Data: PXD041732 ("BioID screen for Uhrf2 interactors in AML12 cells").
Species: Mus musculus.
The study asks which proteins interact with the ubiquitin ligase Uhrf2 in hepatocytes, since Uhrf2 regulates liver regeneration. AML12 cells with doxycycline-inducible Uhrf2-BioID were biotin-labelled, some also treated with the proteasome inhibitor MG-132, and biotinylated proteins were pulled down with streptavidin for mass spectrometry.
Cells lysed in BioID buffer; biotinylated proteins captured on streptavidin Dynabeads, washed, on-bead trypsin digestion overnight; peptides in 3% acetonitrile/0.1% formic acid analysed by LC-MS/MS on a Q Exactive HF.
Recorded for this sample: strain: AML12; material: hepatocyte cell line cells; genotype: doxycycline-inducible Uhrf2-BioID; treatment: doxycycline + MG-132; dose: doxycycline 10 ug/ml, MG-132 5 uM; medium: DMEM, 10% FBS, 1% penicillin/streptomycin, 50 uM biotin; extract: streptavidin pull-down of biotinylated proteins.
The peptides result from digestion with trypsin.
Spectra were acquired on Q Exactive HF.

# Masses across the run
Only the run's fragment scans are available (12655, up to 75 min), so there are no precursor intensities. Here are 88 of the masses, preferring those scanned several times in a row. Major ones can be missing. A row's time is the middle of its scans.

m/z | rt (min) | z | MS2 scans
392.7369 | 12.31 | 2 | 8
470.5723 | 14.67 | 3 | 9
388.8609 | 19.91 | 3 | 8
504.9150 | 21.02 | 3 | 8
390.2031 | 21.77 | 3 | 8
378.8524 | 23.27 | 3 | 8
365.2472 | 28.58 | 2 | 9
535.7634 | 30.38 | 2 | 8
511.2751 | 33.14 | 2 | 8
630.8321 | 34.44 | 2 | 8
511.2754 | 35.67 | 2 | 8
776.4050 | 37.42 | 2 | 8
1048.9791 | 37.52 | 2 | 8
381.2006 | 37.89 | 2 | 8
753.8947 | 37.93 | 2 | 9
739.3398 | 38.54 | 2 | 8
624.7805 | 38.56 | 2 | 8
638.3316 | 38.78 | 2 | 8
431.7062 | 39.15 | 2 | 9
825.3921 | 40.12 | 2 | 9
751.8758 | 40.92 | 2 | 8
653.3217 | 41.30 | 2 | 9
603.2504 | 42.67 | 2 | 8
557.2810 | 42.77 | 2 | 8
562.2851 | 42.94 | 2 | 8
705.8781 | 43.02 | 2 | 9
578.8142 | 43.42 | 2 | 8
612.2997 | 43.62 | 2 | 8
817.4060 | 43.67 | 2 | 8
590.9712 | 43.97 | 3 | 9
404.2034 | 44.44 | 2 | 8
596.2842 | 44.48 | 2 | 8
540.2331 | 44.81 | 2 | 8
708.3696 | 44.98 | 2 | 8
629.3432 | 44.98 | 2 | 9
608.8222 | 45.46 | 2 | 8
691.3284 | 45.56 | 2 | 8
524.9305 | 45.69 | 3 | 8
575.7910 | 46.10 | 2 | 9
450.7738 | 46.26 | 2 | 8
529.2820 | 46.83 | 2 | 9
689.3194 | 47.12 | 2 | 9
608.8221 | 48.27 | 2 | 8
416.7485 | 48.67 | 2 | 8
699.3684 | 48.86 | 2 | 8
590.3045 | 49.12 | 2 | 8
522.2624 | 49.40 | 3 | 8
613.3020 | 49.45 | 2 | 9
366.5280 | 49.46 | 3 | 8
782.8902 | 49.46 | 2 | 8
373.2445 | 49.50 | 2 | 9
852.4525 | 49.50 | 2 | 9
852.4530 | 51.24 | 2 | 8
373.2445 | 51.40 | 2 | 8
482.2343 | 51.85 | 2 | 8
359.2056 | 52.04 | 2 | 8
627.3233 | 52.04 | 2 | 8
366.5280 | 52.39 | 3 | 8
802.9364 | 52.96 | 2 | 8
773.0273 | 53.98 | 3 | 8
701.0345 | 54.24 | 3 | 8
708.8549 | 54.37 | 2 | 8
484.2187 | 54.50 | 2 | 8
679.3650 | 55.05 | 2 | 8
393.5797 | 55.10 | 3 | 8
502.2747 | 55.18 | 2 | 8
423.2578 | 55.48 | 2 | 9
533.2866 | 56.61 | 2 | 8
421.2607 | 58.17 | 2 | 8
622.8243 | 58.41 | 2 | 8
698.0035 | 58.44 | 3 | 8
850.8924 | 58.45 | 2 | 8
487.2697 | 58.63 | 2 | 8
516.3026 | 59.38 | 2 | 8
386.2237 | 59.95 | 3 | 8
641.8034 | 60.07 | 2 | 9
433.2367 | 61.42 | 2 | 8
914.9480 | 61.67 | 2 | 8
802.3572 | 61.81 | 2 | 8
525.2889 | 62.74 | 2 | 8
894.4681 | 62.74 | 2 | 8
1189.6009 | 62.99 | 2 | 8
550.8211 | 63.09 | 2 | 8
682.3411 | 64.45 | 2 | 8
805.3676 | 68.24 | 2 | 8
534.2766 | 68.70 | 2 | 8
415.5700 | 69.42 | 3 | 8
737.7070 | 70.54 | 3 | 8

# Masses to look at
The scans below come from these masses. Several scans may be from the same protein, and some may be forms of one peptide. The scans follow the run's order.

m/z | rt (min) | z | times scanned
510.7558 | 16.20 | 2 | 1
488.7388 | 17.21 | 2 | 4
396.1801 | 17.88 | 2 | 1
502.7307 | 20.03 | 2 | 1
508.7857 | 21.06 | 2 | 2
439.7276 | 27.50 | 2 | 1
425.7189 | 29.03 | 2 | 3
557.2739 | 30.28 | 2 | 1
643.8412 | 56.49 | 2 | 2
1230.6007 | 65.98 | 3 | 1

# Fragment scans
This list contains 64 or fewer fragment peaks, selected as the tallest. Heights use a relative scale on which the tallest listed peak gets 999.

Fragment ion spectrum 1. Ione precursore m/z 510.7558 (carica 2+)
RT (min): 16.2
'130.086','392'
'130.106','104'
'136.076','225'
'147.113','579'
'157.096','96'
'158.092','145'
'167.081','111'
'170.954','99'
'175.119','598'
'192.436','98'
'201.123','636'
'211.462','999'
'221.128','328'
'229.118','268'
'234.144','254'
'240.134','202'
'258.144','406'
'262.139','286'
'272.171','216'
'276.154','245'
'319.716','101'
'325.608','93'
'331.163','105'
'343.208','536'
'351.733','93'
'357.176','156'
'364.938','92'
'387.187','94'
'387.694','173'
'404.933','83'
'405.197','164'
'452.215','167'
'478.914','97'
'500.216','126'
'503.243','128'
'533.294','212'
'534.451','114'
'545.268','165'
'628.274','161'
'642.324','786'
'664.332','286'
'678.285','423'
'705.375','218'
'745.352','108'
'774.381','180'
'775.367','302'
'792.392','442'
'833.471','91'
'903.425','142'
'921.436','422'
Ranked matches:
1. VEQMKEEK	confident
Annotated peaks:
'130.086','392' [y1-17]
'130.106','104' [unassigned]
'136.076','225' [unassigned]
'147.113','579' [y1]
'157.096','96' [unassigned]
'158.092','145' [unassigned]
'167.081','111' [unassigned]
'170.954','99' [unassigned]
'175.119','598' [unassigned]
'192.436','98' [unassigned]
'201.123','636' [a2]
'211.462','999' [unassigned]
'221.128','328' [unassigned]
'229.118','268' [b2]
'234.144','254' [unassigned]
'240.134','202' [unassigned]
'258.144','406' [y2-18]
'262.139','286' [unassigned]
'272.171','216' [unassigned]
'276.154','245' [y2]
'319.716','101' [unassigned]
'325.608','93' [unassigned]
'331.163','105' [unassigned]
'343.208','536' [unassigned]
'351.733','93' [unassigned]
'357.176','156' [b3]
'364.938','92' [unassigned]
'387.187','94' [y3-18]
'387.694','173' [y6-18^2]
'404.933','83' [unassigned]
'405.197','164' [y3]
'452.215','167' [y7-18^2]
'478.914','97' [unassigned]
'500.216','126' [unassigned]
'503.243','128' [unassigned]
'533.294','212' [y4]
'534.451','114' [unassigned]
'545.268','165' [unassigned]
'628.274','161' [unassigned]
'642.324','786' [unassigned]
'664.332','286' [y5]
'678.285','423' [unassigned]
'705.375','218' [unassigned]
'745.352','108' [b6]
'774.381','180' [y6-18]
'775.367','302' [y6-17]
'792.392','442' [y6]
'833.471','91' [unassigned]
'903.425','142' [y7-18]
'921.436','422' [y7]

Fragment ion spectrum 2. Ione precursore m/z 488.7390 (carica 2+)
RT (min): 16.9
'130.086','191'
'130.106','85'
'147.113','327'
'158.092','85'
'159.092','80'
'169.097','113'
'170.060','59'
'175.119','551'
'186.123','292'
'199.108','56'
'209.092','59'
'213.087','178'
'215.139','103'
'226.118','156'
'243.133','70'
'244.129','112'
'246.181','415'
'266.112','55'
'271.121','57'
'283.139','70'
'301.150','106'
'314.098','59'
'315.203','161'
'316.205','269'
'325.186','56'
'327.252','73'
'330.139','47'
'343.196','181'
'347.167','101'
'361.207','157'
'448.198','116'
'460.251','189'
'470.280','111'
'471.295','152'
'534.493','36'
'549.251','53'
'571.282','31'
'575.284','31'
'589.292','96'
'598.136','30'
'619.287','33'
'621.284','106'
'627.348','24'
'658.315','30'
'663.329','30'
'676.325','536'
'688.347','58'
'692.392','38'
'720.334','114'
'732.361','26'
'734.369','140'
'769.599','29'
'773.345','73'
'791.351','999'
Ranked matches:
1. GKDSELGDR	confident
Annotated peaks:
'130.086','191' [unassigned]
'130.106','85' [unassigned]
'147.113','327' [unassigned]
'158.092','85' [y1-17]
'159.092','80' [unassigned]
'169.097','113' [b2-17]
'170.060','59' [unassigned]
'175.119','551' [y1]
'186.123','292' [b2]
'199.108','56' [unassigned]
'209.092','59' [unassigned]
'213.087','178' [unassigned]
'215.139','103' [int EL-28]
'226.118','156' [unassigned]
'243.133','70' [int EL]
'244.129','112' [int KD]
'246.181','415' [unassigned]
'266.112','55' [unassigned]
'271.121','57' [unassigned]
'283.139','70' [b3-18]
'301.150','106' [b3]
'314.098','59' [unassigned]
'315.203','161' [unassigned]
'316.205','269' [unassigned]
'325.186','56' [unassigned]
'327.252','73' [unassigned]
'330.139','47' [y3-17]
'343.196','181' [unassigned]
'347.167','101' [y3]
'361.207','157' [unassigned]
'448.198','116' [unassigned]
'460.251','189' [y4]
'470.280','111' [unassigned]
'471.295','152' [unassigned]
'534.493','36' [unassigned]
'549.251','53' [unassigned]
'571.282','31' [y5-18]
'575.284','31' [unassigned]
'589.292','96' [y5]
'598.136','30' [unassigned]
'619.287','33' [unassigned]
'621.284','106' [unassigned]
'627.348','24' [unassigned]
'658.315','30' [y6-18]
'663.329','30' [unassigned]
'676.325','536' [y6]
'688.347','58' [unassigned]
'692.392','38' [unassigned]
'720.334','114' [unassigned]
'732.361','26' [unassigned]
'734.369','140' [unassigned]
'769.599','29' [unassigned]
'773.345','73' [y7-18]
'791.351','999' [y7]

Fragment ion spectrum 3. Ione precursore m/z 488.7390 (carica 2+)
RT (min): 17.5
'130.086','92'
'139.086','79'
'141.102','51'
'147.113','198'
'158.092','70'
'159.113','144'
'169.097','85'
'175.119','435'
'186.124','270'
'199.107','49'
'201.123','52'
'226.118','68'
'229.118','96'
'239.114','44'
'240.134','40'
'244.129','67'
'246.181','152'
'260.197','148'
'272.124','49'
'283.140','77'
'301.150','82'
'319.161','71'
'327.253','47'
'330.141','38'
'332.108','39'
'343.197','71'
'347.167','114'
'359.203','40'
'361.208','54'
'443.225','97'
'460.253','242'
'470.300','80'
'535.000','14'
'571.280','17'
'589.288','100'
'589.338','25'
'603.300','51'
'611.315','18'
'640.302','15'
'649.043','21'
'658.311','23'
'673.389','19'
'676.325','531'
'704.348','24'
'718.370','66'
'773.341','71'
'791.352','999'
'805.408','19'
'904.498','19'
Same precursor as scan 2. Shared peaks include scan 2's b2, b3, y1, y3, y4, y5, y6 and y7.
Ranked matches:
1. GKDSELGDR	confident
Annotated peaks:
'130.086','92' [unassigned]
'139.086','79' [unassigned]
'141.102','51' [unassigned]
'147.113','198' [unassigned]
'158.092','70' [y1-17]
'159.113','144' [unassigned]
'169.097','85' [b2-17]
'175.119','435' [y1]
'186.124','270' [b2]
'199.107','49' [unassigned]
'201.123','52' [unassigned]
'226.118','68' [unassigned]
'229.118','96' [unassigned]
'239.114','44' [unassigned]
'240.134','40' [unassigned]
'244.129','67' [int KD]
'246.181','152' [unassigned]
'260.197','148' [unassigned]
'272.124','49' [unassigned]
'283.140','77' [b3-18]
'301.150','82' [b3]
'319.161','71' [unassigned]
'327.253','47' [unassigned]
'330.141','38' [y3-17]
'332.108','39' [int DSE]
'343.197','71' [unassigned]
'347.167','114' [y3]
'359.203','40' [unassigned]
'361.208','54' [unassigned]
'443.225','97' [y4-17]
'460.253','242' [y4]
'470.300','80' [unassigned]
'535.000','14' [unassigned]
'571.280','17' [y5-18]
'589.288','100' [y5]
'589.338','25' [unassigned]
'603.300','51' [unassigned]
'611.315','18' [unassigned]
'640.302','15' [unassigned]
'649.043','21' [unassigned]
'658.311','23' [y6-18]
'673.389','19' [unassigned]
'676.325','531' [y6]
'704.348','24' [unassigned]
'718.370','66' [unassigned]
'773.341','71' [y7-18]
'791.352','999' [y7]
'805.408','19' [unassigned]
'904.498','19' [unassigned]

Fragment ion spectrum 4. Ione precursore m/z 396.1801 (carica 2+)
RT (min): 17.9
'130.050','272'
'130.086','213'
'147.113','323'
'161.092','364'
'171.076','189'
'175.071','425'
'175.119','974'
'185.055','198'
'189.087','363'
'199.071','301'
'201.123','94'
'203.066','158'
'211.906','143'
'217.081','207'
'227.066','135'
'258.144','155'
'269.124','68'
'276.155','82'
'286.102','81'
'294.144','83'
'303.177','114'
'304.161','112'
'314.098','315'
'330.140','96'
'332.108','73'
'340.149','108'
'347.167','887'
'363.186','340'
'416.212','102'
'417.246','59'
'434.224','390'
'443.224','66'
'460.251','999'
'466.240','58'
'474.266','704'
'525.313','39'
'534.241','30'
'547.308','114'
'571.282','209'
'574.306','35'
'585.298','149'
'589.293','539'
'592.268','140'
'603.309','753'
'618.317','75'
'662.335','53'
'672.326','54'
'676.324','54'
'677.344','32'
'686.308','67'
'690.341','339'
Relative to scan 2, this peptide measures about 185.12 Da lighter. Recurring here: that scan's y1, y3, y4, y5 and y6.
Ranked matches:
1. DSELGDR	probable
Annotated peaks:
'130.050','272' [unassigned]
'130.086','213' [unassigned]
'147.113','323' [unassigned]
'161.092','364' [unassigned]
'171.076','189' [unassigned]
'175.071','425' [a2]
'175.119','974' [y1]
'185.055','198' [b2-18]
'189.087','363' [int SE-28]
'199.071','301' [int SE-18]
'201.123','94' [unassigned]
'203.066','158' [b2]
'211.906','143' [unassigned]
'217.081','207' [int SE]
'227.066','135' [unassigned]
'258.144','155' [unassigned]
'269.124','68' [unassigned]
'276.155','82' [unassigned]
'286.102','81' [unassigned]
'294.144','83' [unassigned]
'303.177','114' [unassigned]
'304.161','112' [unassigned]
'314.098','315' [b3-18]
'330.140','96' [y3-17]
'332.108','73' [b3]
'340.149','108' [unassigned]
'347.167','887' [y3]
'363.186','340' [unassigned]
'416.212','102' [unassigned]
'417.246','59' [unassigned]
'434.224','390' [unassigned]
'443.224','66' [y4-17]
'460.251','999' [y4]
'466.240','58' [unassigned]
'474.266','704' [unassigned]
'525.313','39' [unassigned]
'534.241','30' [unassigned]
'547.308','114' [unassigned]
'571.282','209' [y5-18]
'574.306','35' [unassigned]
'585.298','149' [unassigned]
'589.293','539' [y5]
'592.268','140' [unassigned]
'603.309','753' [unassigned]
'618.317','75' [unassigned]
'662.335','53' [unassigned]
'672.326','54' [unassigned]
'676.324','54' [y6]
'677.344','32' [unassigned]
'686.308','67' [unassigned]
'690.341','339' [unassigned]
Looks chimeric with: EDLASEK, 2+, precursor 396.19. Ions: 147.113 y1, 276.155 y2, 363.186 y3, 434.224 y4, 547.308 y5, 662.335 y6

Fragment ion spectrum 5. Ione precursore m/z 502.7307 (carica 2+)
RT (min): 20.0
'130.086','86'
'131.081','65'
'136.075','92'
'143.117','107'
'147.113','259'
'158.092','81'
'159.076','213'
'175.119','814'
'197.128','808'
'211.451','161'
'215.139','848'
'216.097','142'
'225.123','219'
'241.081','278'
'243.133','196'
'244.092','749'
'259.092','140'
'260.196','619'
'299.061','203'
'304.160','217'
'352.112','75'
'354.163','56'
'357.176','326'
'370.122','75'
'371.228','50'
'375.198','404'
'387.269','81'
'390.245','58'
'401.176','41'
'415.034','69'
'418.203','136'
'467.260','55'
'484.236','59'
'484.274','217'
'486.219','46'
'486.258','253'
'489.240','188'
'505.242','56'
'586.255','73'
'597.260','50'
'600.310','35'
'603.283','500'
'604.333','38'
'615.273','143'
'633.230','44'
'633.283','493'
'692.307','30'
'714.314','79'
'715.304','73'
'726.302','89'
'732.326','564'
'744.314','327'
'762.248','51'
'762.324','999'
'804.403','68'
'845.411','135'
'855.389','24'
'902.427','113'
Ranked matches:
1. EIEEEAER	confident
Annotated peaks:
'130.086','86' [unassigned]
'131.081','65' [unassigned]
'136.075','92' [unassigned]
'143.117','107' [unassigned]
'147.113','259' [unassigned]
'158.092','81' [y1-17]
'159.076','213' [unassigned]
'175.119','814' [y1]
'197.128','808' [unassigned]
'211.451','161' [unassigned]
'215.139','848' [a2]
'216.097','142' [unassigned]
'225.123','219' [b2-18]
'241.081','278' [unassigned]
'243.133','196' [b2]
'244.092','749' [unassigned]
'259.092','140' [unassigned]
'260.196','619' [unassigned]
'299.061','203' [unassigned]
'304.160','217' [y2]
'352.112','75' [unassigned]
'354.163','56' [b3-18]
'357.176','326' [unassigned]
'370.122','75' [unassigned]
'371.228','50' [unassigned]
'375.198','404' [y3]
'387.269','81' [unassigned]
'390.245','58' [unassigned]
'401.176','41' [unassigned]
'415.034','69' [unassigned]
'418.203','136' [unassigned]
'467.260','55' [unassigned]
'484.236','59' [unassigned]
'484.274','217' [unassigned]
'486.219','46' [unassigned]
'486.258','253' [unassigned]
'489.240','188' [unassigned]
'505.242','56' [unassigned]
'586.255','73' [unassigned]
'597.260','50' [unassigned]
'600.310','35' [unassigned]
'603.283','500' [unassigned]
'604.333','38' [unassigned]
'615.273','143' [y5-18]
'633.230','44' [unassigned]
'633.283','493' [y5]
'692.307','30' [unassigned]
'714.314','79' [unassigned]
'715.304','73' [unassigned]
'726.302','89' [unassigned]
'732.326','564' [unassigned]
'744.314','327' [y6-18]
'762.248','51' [unassigned]
'762.324','999' [y6]
'804.403','68' [unassigned]
'845.411','135' [unassigned]
'855.389','24' [unassigned]
'902.427','113' [unassigned]
Looks chimeric with: TGLENAQDR, 2+, precursor 502.24. Ions: 159.076 b2, 418.203 y3, 489.240 y4, 603.283 y5, 732.326 y6, 845.411 y7, 902.427 y8

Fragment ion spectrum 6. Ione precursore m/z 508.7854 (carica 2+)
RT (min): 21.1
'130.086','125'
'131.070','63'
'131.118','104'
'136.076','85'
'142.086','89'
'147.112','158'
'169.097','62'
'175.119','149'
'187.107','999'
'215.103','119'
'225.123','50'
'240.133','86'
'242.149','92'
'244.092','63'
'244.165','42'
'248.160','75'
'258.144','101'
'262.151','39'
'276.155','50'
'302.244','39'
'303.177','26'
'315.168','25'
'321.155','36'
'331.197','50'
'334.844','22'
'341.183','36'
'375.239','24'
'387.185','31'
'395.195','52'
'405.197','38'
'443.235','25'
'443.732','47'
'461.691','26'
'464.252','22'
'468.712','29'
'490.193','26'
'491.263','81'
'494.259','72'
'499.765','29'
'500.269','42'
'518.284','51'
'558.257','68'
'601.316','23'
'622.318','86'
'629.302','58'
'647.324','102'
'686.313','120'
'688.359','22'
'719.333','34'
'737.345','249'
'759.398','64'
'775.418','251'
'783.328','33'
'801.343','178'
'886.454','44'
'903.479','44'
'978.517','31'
Ranked matches:
1. LQKELEEK	confident
Annotated peaks:
'130.086','125' [y1-17]
'131.070','63' [unassigned]
'131.118','104' [unassigned]
'136.076','85' [unassigned]
'142.086','89' [unassigned]
'147.112','158' [y1]
'169.097','62' [unassigned]
'175.119','149' [unassigned]
'187.107','999' [unassigned]
'215.103','119' [unassigned]
'225.123','50' [b2-17]
'240.133','86' [unassigned]
'242.149','92' [b2]
'244.092','63' [unassigned]
'244.165','42' [unassigned]
'248.160','75' [unassigned]
'258.144','101' [y2-18]
'262.151','39' [unassigned]
'276.155','50' [y2]
'302.244','39' [unassigned]
'303.177','26' [unassigned]
'315.168','25' [unassigned]
'321.155','36' [unassigned]
'331.197','50' [unassigned]
'334.844','22' [unassigned]
'341.183','36' [unassigned]
'375.239','24' [unassigned]
'387.185','31' [y3-18]
'395.195','52' [unassigned]
'405.197','38' [y3]
'443.235','25' [y7-18^2]
'443.732','47' [y7-17^2]
'461.691','26' [unassigned]
'464.252','22' [unassigned]
'468.712','29' [unassigned]
'490.193','26' [unassigned]
'491.263','81' [unassigned]
'494.259','72' [unassigned]
'499.765','29' [unassigned]
'500.269','42' [prec-17^2]
'518.284','51' [y4]
'558.257','68' [unassigned]
'601.316','23' [unassigned]
'622.318','86' [unassigned]
'629.302','58' [unassigned]
'647.324','102' [y5]
'686.313','120' [unassigned]
'688.359','22' [unassigned]
'719.333','34' [unassigned]
'737.345','249' [unassigned]
'759.398','64' [unassigned]
'775.418','251' [y6]
'783.328','33' [unassigned]
'801.343','178' [unassigned]
'886.454','44' [y7-17]
'903.479','44' [y7]
'978.517','31' [unassigned]
Looks chimeric with: DVDGAYM[+15.9949]TK, 2+, precursor 508.22. Ions: 215.103 b2, 248.160 y2, 395.195 y3, 558.257 y4, 686.313 y6, 801.343 y7

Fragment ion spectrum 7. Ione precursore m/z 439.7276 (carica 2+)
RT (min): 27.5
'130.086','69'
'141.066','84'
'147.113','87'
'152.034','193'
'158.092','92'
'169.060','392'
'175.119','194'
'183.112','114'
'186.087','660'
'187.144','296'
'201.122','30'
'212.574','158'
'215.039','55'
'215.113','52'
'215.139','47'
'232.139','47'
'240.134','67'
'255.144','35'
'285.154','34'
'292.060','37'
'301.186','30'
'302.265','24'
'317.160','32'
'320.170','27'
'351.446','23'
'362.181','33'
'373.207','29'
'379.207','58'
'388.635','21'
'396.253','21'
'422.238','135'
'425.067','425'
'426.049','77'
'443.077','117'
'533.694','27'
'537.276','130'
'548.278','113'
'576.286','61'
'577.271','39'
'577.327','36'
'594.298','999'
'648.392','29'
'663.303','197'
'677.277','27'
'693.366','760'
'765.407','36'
Ranked matches:
1. GQVGGTFGR	confident
Annotated peaks:
'130.086','69' [unassigned]
'141.066','84' [unassigned]
'147.113','87' [unassigned]
'152.034','193' [unassigned]
'158.092','92' [a2]
'169.060','392' [b2-17]
'175.119','194' [y1]
'183.112','114' [unassigned]
'186.087','660' [b2]
'187.144','296' [unassigned]
'201.122','30' [unassigned]
'212.574','158' [unassigned]
'215.039','55' [unassigned]
'215.113','52' [y2-17]
'215.139','47' [unassigned]
'232.139','47' [y2]
'240.134','67' [unassigned]
'255.144','35' [unassigned]
'285.154','34' [b3]
'292.060','37' [unassigned]
'301.186','30' [unassigned]
'302.265','24' [unassigned]
'317.160','32' [unassigned]
'320.170','27' [unassigned]
'351.446','23' [unassigned]
'362.181','33' [y3-17]
'373.207','29' [unassigned]
'379.207','58' [y3]
'388.635','21' [unassigned]
'396.253','21' [unassigned]
'422.238','135' [unassigned]
'425.067','425' [unassigned]
'426.049','77' [unassigned]
'443.077','117' [unassigned]
'533.694','27' [unassigned]
'537.276','130' [y5]
'548.278','113' [unassigned]
'576.286','61' [y6-18]
'577.271','39' [y6-17]
'577.327','36' [unassigned]
'594.298','999' [y6]
'648.392','29' [unassigned]
'663.303','197' [unassigned]
'677.277','27' [unassigned]
'693.366','760' [y7]
'765.407','36' [unassigned]

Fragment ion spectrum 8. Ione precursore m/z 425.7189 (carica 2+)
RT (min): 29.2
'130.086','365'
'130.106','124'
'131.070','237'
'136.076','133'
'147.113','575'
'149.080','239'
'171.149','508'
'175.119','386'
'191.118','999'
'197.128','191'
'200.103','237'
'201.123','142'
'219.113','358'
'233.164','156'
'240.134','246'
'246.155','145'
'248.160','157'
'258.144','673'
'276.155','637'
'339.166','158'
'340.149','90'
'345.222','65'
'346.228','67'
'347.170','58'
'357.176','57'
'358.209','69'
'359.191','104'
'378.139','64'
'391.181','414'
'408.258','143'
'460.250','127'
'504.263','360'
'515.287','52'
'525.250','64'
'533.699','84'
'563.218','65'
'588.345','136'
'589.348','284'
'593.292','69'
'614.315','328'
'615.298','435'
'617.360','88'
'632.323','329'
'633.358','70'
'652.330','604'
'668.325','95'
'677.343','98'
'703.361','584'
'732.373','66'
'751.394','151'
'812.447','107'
Ranked matches:
1. FAQIDEK	confident
Annotated peaks:
'130.086','365' [y1-17]
'130.106','124' [unassigned]
'131.070','237' [unassigned]
'136.076','133' [unassigned]
'147.113','575' [y1]
'149.080','239' [unassigned]
'171.149','508' [unassigned]
'175.119','386' [unassigned]
'191.118','999' [a2]
'197.128','191' [unassigned]
'200.103','237' [int AQ]
'201.123','142' [unassigned]
'219.113','358' [b2]
'233.164','156' [unassigned]
'240.134','246' [unassigned]
'246.155','145' [unassigned]
'248.160','157' [unassigned]
'258.144','673' [y2-18]
'276.155','637' [y2]
'339.166','158' [unassigned]
'340.149','90' [unassigned]
'345.222','65' [unassigned]
'346.228','67' [unassigned]
'347.170','58' [b3]
'357.176','57' [int QID]
'358.209','69' [unassigned]
'359.191','104' [unassigned]
'378.139','64' [unassigned]
'391.181','414' [y3]
'408.258','143' [unassigned]
'460.250','127' [b4]
'504.263','360' [y4]
'515.287','52' [unassigned]
'525.250','64' [unassigned]
'533.699','84' [unassigned]
'563.218','65' [unassigned]
'588.345','136' [unassigned]
'589.348','284' [unassigned]
'593.292','69' [unassigned]
'614.315','328' [y5-18]
'615.298','435' [y5-17]
'617.360','88' [unassigned]
'632.323','329' [y5]
'633.358','70' [unassigned]
'652.330','604' [unassigned]
'668.325','95' [unassigned]
'677.343','98' [unassigned]
'703.361','584' [y6]
'732.373','66' [unassigned]
'751.394','151' [unassigned]
'812.447','107' [unassigned]

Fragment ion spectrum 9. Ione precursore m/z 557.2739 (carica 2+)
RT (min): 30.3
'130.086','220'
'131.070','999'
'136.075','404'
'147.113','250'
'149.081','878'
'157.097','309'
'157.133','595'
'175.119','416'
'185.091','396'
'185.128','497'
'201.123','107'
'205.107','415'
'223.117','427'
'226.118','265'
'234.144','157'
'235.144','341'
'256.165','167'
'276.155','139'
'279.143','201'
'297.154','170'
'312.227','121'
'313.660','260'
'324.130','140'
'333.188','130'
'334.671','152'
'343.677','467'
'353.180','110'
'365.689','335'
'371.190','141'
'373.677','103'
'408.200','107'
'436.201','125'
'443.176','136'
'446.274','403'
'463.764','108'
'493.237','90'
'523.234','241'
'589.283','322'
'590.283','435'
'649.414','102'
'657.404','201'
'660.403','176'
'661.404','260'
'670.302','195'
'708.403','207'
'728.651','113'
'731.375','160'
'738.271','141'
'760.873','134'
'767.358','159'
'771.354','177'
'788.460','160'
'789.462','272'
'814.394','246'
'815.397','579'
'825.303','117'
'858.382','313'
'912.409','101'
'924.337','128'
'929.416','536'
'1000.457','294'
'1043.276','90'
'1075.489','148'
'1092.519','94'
Ranked matches:
1. IAASTFSSDSK	confident
Annotated peaks:
'130.086','220' [y1-17]
'131.070','999' [unassigned]
'136.075','404' [unassigned]
'147.113','250' [y1]
'149.081','878' [unassigned]
'157.097','309' [unassigned]
'157.133','595' [a2]
'175.119','416' [unassigned]
'185.091','396' [unassigned]
'185.128','497' [b2]
'201.123','107' [unassigned]
'205.107','415' [unassigned]
'223.117','427' [unassigned]
'226.118','265' [unassigned]
'234.144','157' [y2]
'235.144','341' [unassigned]
'256.165','167' [b3]
'276.155','139' [unassigned]
'279.143','201' [unassigned]
'297.154','170' [unassigned]
'312.227','121' [unassigned]
'313.660','260' [unassigned]
'324.130','140' [unassigned]
'333.188','130' [unassigned]
'334.671','152' [unassigned]
'343.677','467' [unassigned]
'353.180','110' [unassigned]
'365.689','335' [unassigned]
'371.190','141' [unassigned]
'373.677','103' [unassigned]
'408.200','107' [unassigned]
'436.201','125' [y4]
'443.176','136' [unassigned]
'446.274','403' [unassigned]
'463.764','108' [unassigned]
'493.237','90' [unassigned]
'523.234','241' [y5]
'589.283','322' [unassigned]
'590.283','435' [unassigned]
'649.414','102' [unassigned]
'657.404','201' [unassigned]
'660.403','176' [unassigned]
'661.404','260' [unassigned]
'670.302','195' [y6]
'708.403','207' [unassigned]
'728.651','113' [unassigned]
'731.375','160' [unassigned]
'738.271','141' [unassigned]
'760.873','134' [unassigned]
'767.358','159' [unassigned]
'771.354','177' [y7]
'788.460','160' [unassigned]
'789.462','272' [unassigned]
'814.394','246' [unassigned]
'815.397','579' [unassigned]
'825.303','117' [unassigned]
'858.382','313' [y8]
'912.409','101' [unassigned]
'924.337','128' [unassigned]
'929.416','536' [y9]
'1000.457','294' [y10]
'1043.276','90' [unassigned]
'1075.489','148' [unassigned]
'1092.519','94' [unassigned]

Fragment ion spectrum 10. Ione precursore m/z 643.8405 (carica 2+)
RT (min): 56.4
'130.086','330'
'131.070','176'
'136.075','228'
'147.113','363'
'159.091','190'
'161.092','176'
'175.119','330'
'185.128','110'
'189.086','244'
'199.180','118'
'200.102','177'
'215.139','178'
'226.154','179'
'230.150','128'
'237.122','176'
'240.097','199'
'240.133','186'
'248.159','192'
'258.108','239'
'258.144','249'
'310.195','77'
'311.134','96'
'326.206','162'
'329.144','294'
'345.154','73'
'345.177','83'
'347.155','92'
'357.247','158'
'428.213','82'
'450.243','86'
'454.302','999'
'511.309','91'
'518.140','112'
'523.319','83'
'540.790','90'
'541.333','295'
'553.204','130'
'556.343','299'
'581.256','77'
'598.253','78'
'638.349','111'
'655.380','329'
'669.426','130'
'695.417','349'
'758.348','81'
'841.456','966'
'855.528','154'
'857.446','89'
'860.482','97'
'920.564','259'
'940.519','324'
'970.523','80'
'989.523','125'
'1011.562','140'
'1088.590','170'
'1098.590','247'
Ranked matches:
1. TSSAVWNSPPLK	confident
Annotated peaks:
'130.086','330' [y1-17]
'131.070','176' [unassigned]
'136.075','228' [unassigned]
'147.113','363' [y1]
'159.091','190' [Imm-W]
'161.092','176' [a2]
'175.119','330' [unassigned]
'185.128','110' [unassigned]
'189.086','244' [b2]
'199.180','118' [unassigned]
'200.102','177' [unassigned]
'215.139','178' [unassigned]
'226.154','179' [unassigned]
'230.150','128' [unassigned]
'237.122','176' [unassigned]
'240.097','199' [unassigned]
'240.133','186' [int SAV-18]
'248.159','192' [unassigned]
'258.108','239' [b3-18]
'258.144','249' [int SAV]
'310.195','77' [unassigned]
'311.134','96' [unassigned]
'326.206','162' [unassigned]
'329.144','294' [b4-18]
'345.154','73' [unassigned]
'345.177','83' [int SSAV]
'347.155','92' [b4]
'357.247','158' [y3]
'428.213','82' [b5-18]
'450.243','86' [unassigned]
'454.302','999' [y4]
'511.309','91' [unassigned]
'518.140','112' [unassigned]
'523.319','83' [y5-18]
'540.790','90' [y10-18^2]
'541.333','295' [y5]
'553.204','130' [unassigned]
'556.343','299' [unassigned]
'581.256','77' [unassigned]
'598.253','78' [unassigned]
'638.349','111' [y6-17]
'655.380','329' [y6]
'669.426','130' [unassigned]
'695.417','349' [unassigned]
'758.348','81' [unassigned]
'841.456','966' [y7]
'855.528','154' [unassigned]
'857.446','89' [unassigned]
'860.482','97' [unassigned]
'920.564','259' [unassigned]
'940.519','324' [y8]
'970.523','80' [unassigned]
'989.523','125' [unassigned]
'1011.562','140' [y9]
'1088.590','170' [unassigned]
'1098.590','247' [y10]

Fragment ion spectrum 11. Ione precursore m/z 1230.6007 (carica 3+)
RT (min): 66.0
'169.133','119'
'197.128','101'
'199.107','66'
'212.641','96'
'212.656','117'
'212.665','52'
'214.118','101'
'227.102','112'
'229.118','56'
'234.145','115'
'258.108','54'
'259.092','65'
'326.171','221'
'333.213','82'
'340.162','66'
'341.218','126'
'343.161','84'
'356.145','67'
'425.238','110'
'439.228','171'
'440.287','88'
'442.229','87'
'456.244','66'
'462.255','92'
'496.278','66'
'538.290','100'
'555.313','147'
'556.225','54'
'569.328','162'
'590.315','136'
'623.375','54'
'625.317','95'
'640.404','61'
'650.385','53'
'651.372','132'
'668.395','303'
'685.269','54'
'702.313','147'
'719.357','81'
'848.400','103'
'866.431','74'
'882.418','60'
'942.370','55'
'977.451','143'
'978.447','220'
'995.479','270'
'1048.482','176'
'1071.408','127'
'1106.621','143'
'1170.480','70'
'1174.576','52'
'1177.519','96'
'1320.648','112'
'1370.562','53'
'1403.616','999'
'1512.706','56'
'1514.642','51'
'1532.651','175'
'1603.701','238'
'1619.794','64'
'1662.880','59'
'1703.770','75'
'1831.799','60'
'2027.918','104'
Ranked matches:
1. LLNVEVPQNVGLEQEPVEVAEPEEAEEEQEVSK	confident
Annotated peaks:
'169.133','119' [int VP-28]
'197.128','101' [int VP]
'199.107','66' [int EP-28]
'212.641','96' [unassigned]
'212.656','117' [unassigned]
'212.665','52' [unassigned]
'214.118','101' [int NV]
'227.102','112' [int EP]
'229.118','56' [int VE]
'234.145','115' [y2]
'258.108','54' [int EQ]
'259.092','65' [int EE]
'326.171','221' [int EVP]
'333.213','82' [y3]
'340.162','66' [int PQN]
'341.218','126' [b3]
'343.161','84' [int NVE]
'356.145','67' [int EPE]
'425.238','110' [int VEVP]
'439.228','171' [int VPQN]
'440.287','88' [b4]
'442.229','87' [int NVEV]
'456.244','66' [int LNVE]
'462.255','92' [y4]
'496.278','66' [int PVEVA]
'538.290','100' [unassigned]
'555.313','147' [unassigned]
'556.225','54' [int PEEAE]
'569.328','162' [b5]
'590.315','136' [y5]
'623.375','54' [unassigned]
'625.317','95' [int PVEVAE]
'640.404','61' [a6]
'650.385','53' [b6-18]
'651.372','132' [b6-17]
'668.395','303' [b6]
'685.269','54' [int PEEAEE]
'702.313','147' [y12^2]
'719.357','81' [y6]
'848.400','103' [y7]
'866.431','74' [unassigned]
'882.418','60' [unassigned]
'942.370','55' [unassigned]
'977.451','143' [y8]
'978.447','220' [unassigned]
'995.479','270' [unassigned]
'1048.482','176' [y9]
'1071.408','127' [unassigned]
'1106.621','143' [b10]
'1170.480','70' [unassigned]
'1174.576','52' [unassigned]
'1177.519','96' [y10]
'1320.648','112' [unassigned]
'1370.562','53' [unassigned]
'1403.616','999' [y12]
'1512.706','56' [unassigned]
'1514.642','51' [y13-18]
'1532.651','175' [y13]
'1603.701','238' [y14]
'1619.794','64' [unassigned]
'1662.880','59' [b15]
'1703.770','75' [unassigned]
'1831.799','60' [y16]
'2027.918','104' [y18]

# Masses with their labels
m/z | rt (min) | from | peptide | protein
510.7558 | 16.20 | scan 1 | VEQMKEEK | Incenp
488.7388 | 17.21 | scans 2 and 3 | GKDSELGDR | Smchd1
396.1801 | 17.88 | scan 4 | DSELGDR | Smchd1
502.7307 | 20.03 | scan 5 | EIEEEAER | Incenp
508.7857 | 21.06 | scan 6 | LQKELEEK | Incenp (or a close relative)
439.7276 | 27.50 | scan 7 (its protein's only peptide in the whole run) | GQVGGTFGR | Pola2 (rests on one peptide)
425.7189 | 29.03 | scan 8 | FAQIDEK | Incenp
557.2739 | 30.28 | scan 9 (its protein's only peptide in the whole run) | IAASTFSSDSK | Utp18 (rests on one peptide)
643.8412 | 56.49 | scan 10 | TSSAVWNSPPLK | Incenp
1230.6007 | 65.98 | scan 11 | LLNVEVPQNVGLEQEPVEVAEPEEAEEEQEVSK | Incenp

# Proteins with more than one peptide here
- Scans 1, 5, 6, 8, 10 and 11: 6 peptides of Inner centromere protein (Incenp, Q9WU62). These scans cover residues 36-43, 338-370, 563-570, 578-584, 719-726 and 860-871 of its 880 residues. 1 of the peptides could also come from a close relative.
- Scans 2, 3 and 4: 2 peptides of Structural maintenance of chromosomes flexible hinge domain-containing protein 1 (Smchd1, Q6P5D8). These scans cover residues 35-43 of its 2007 residues.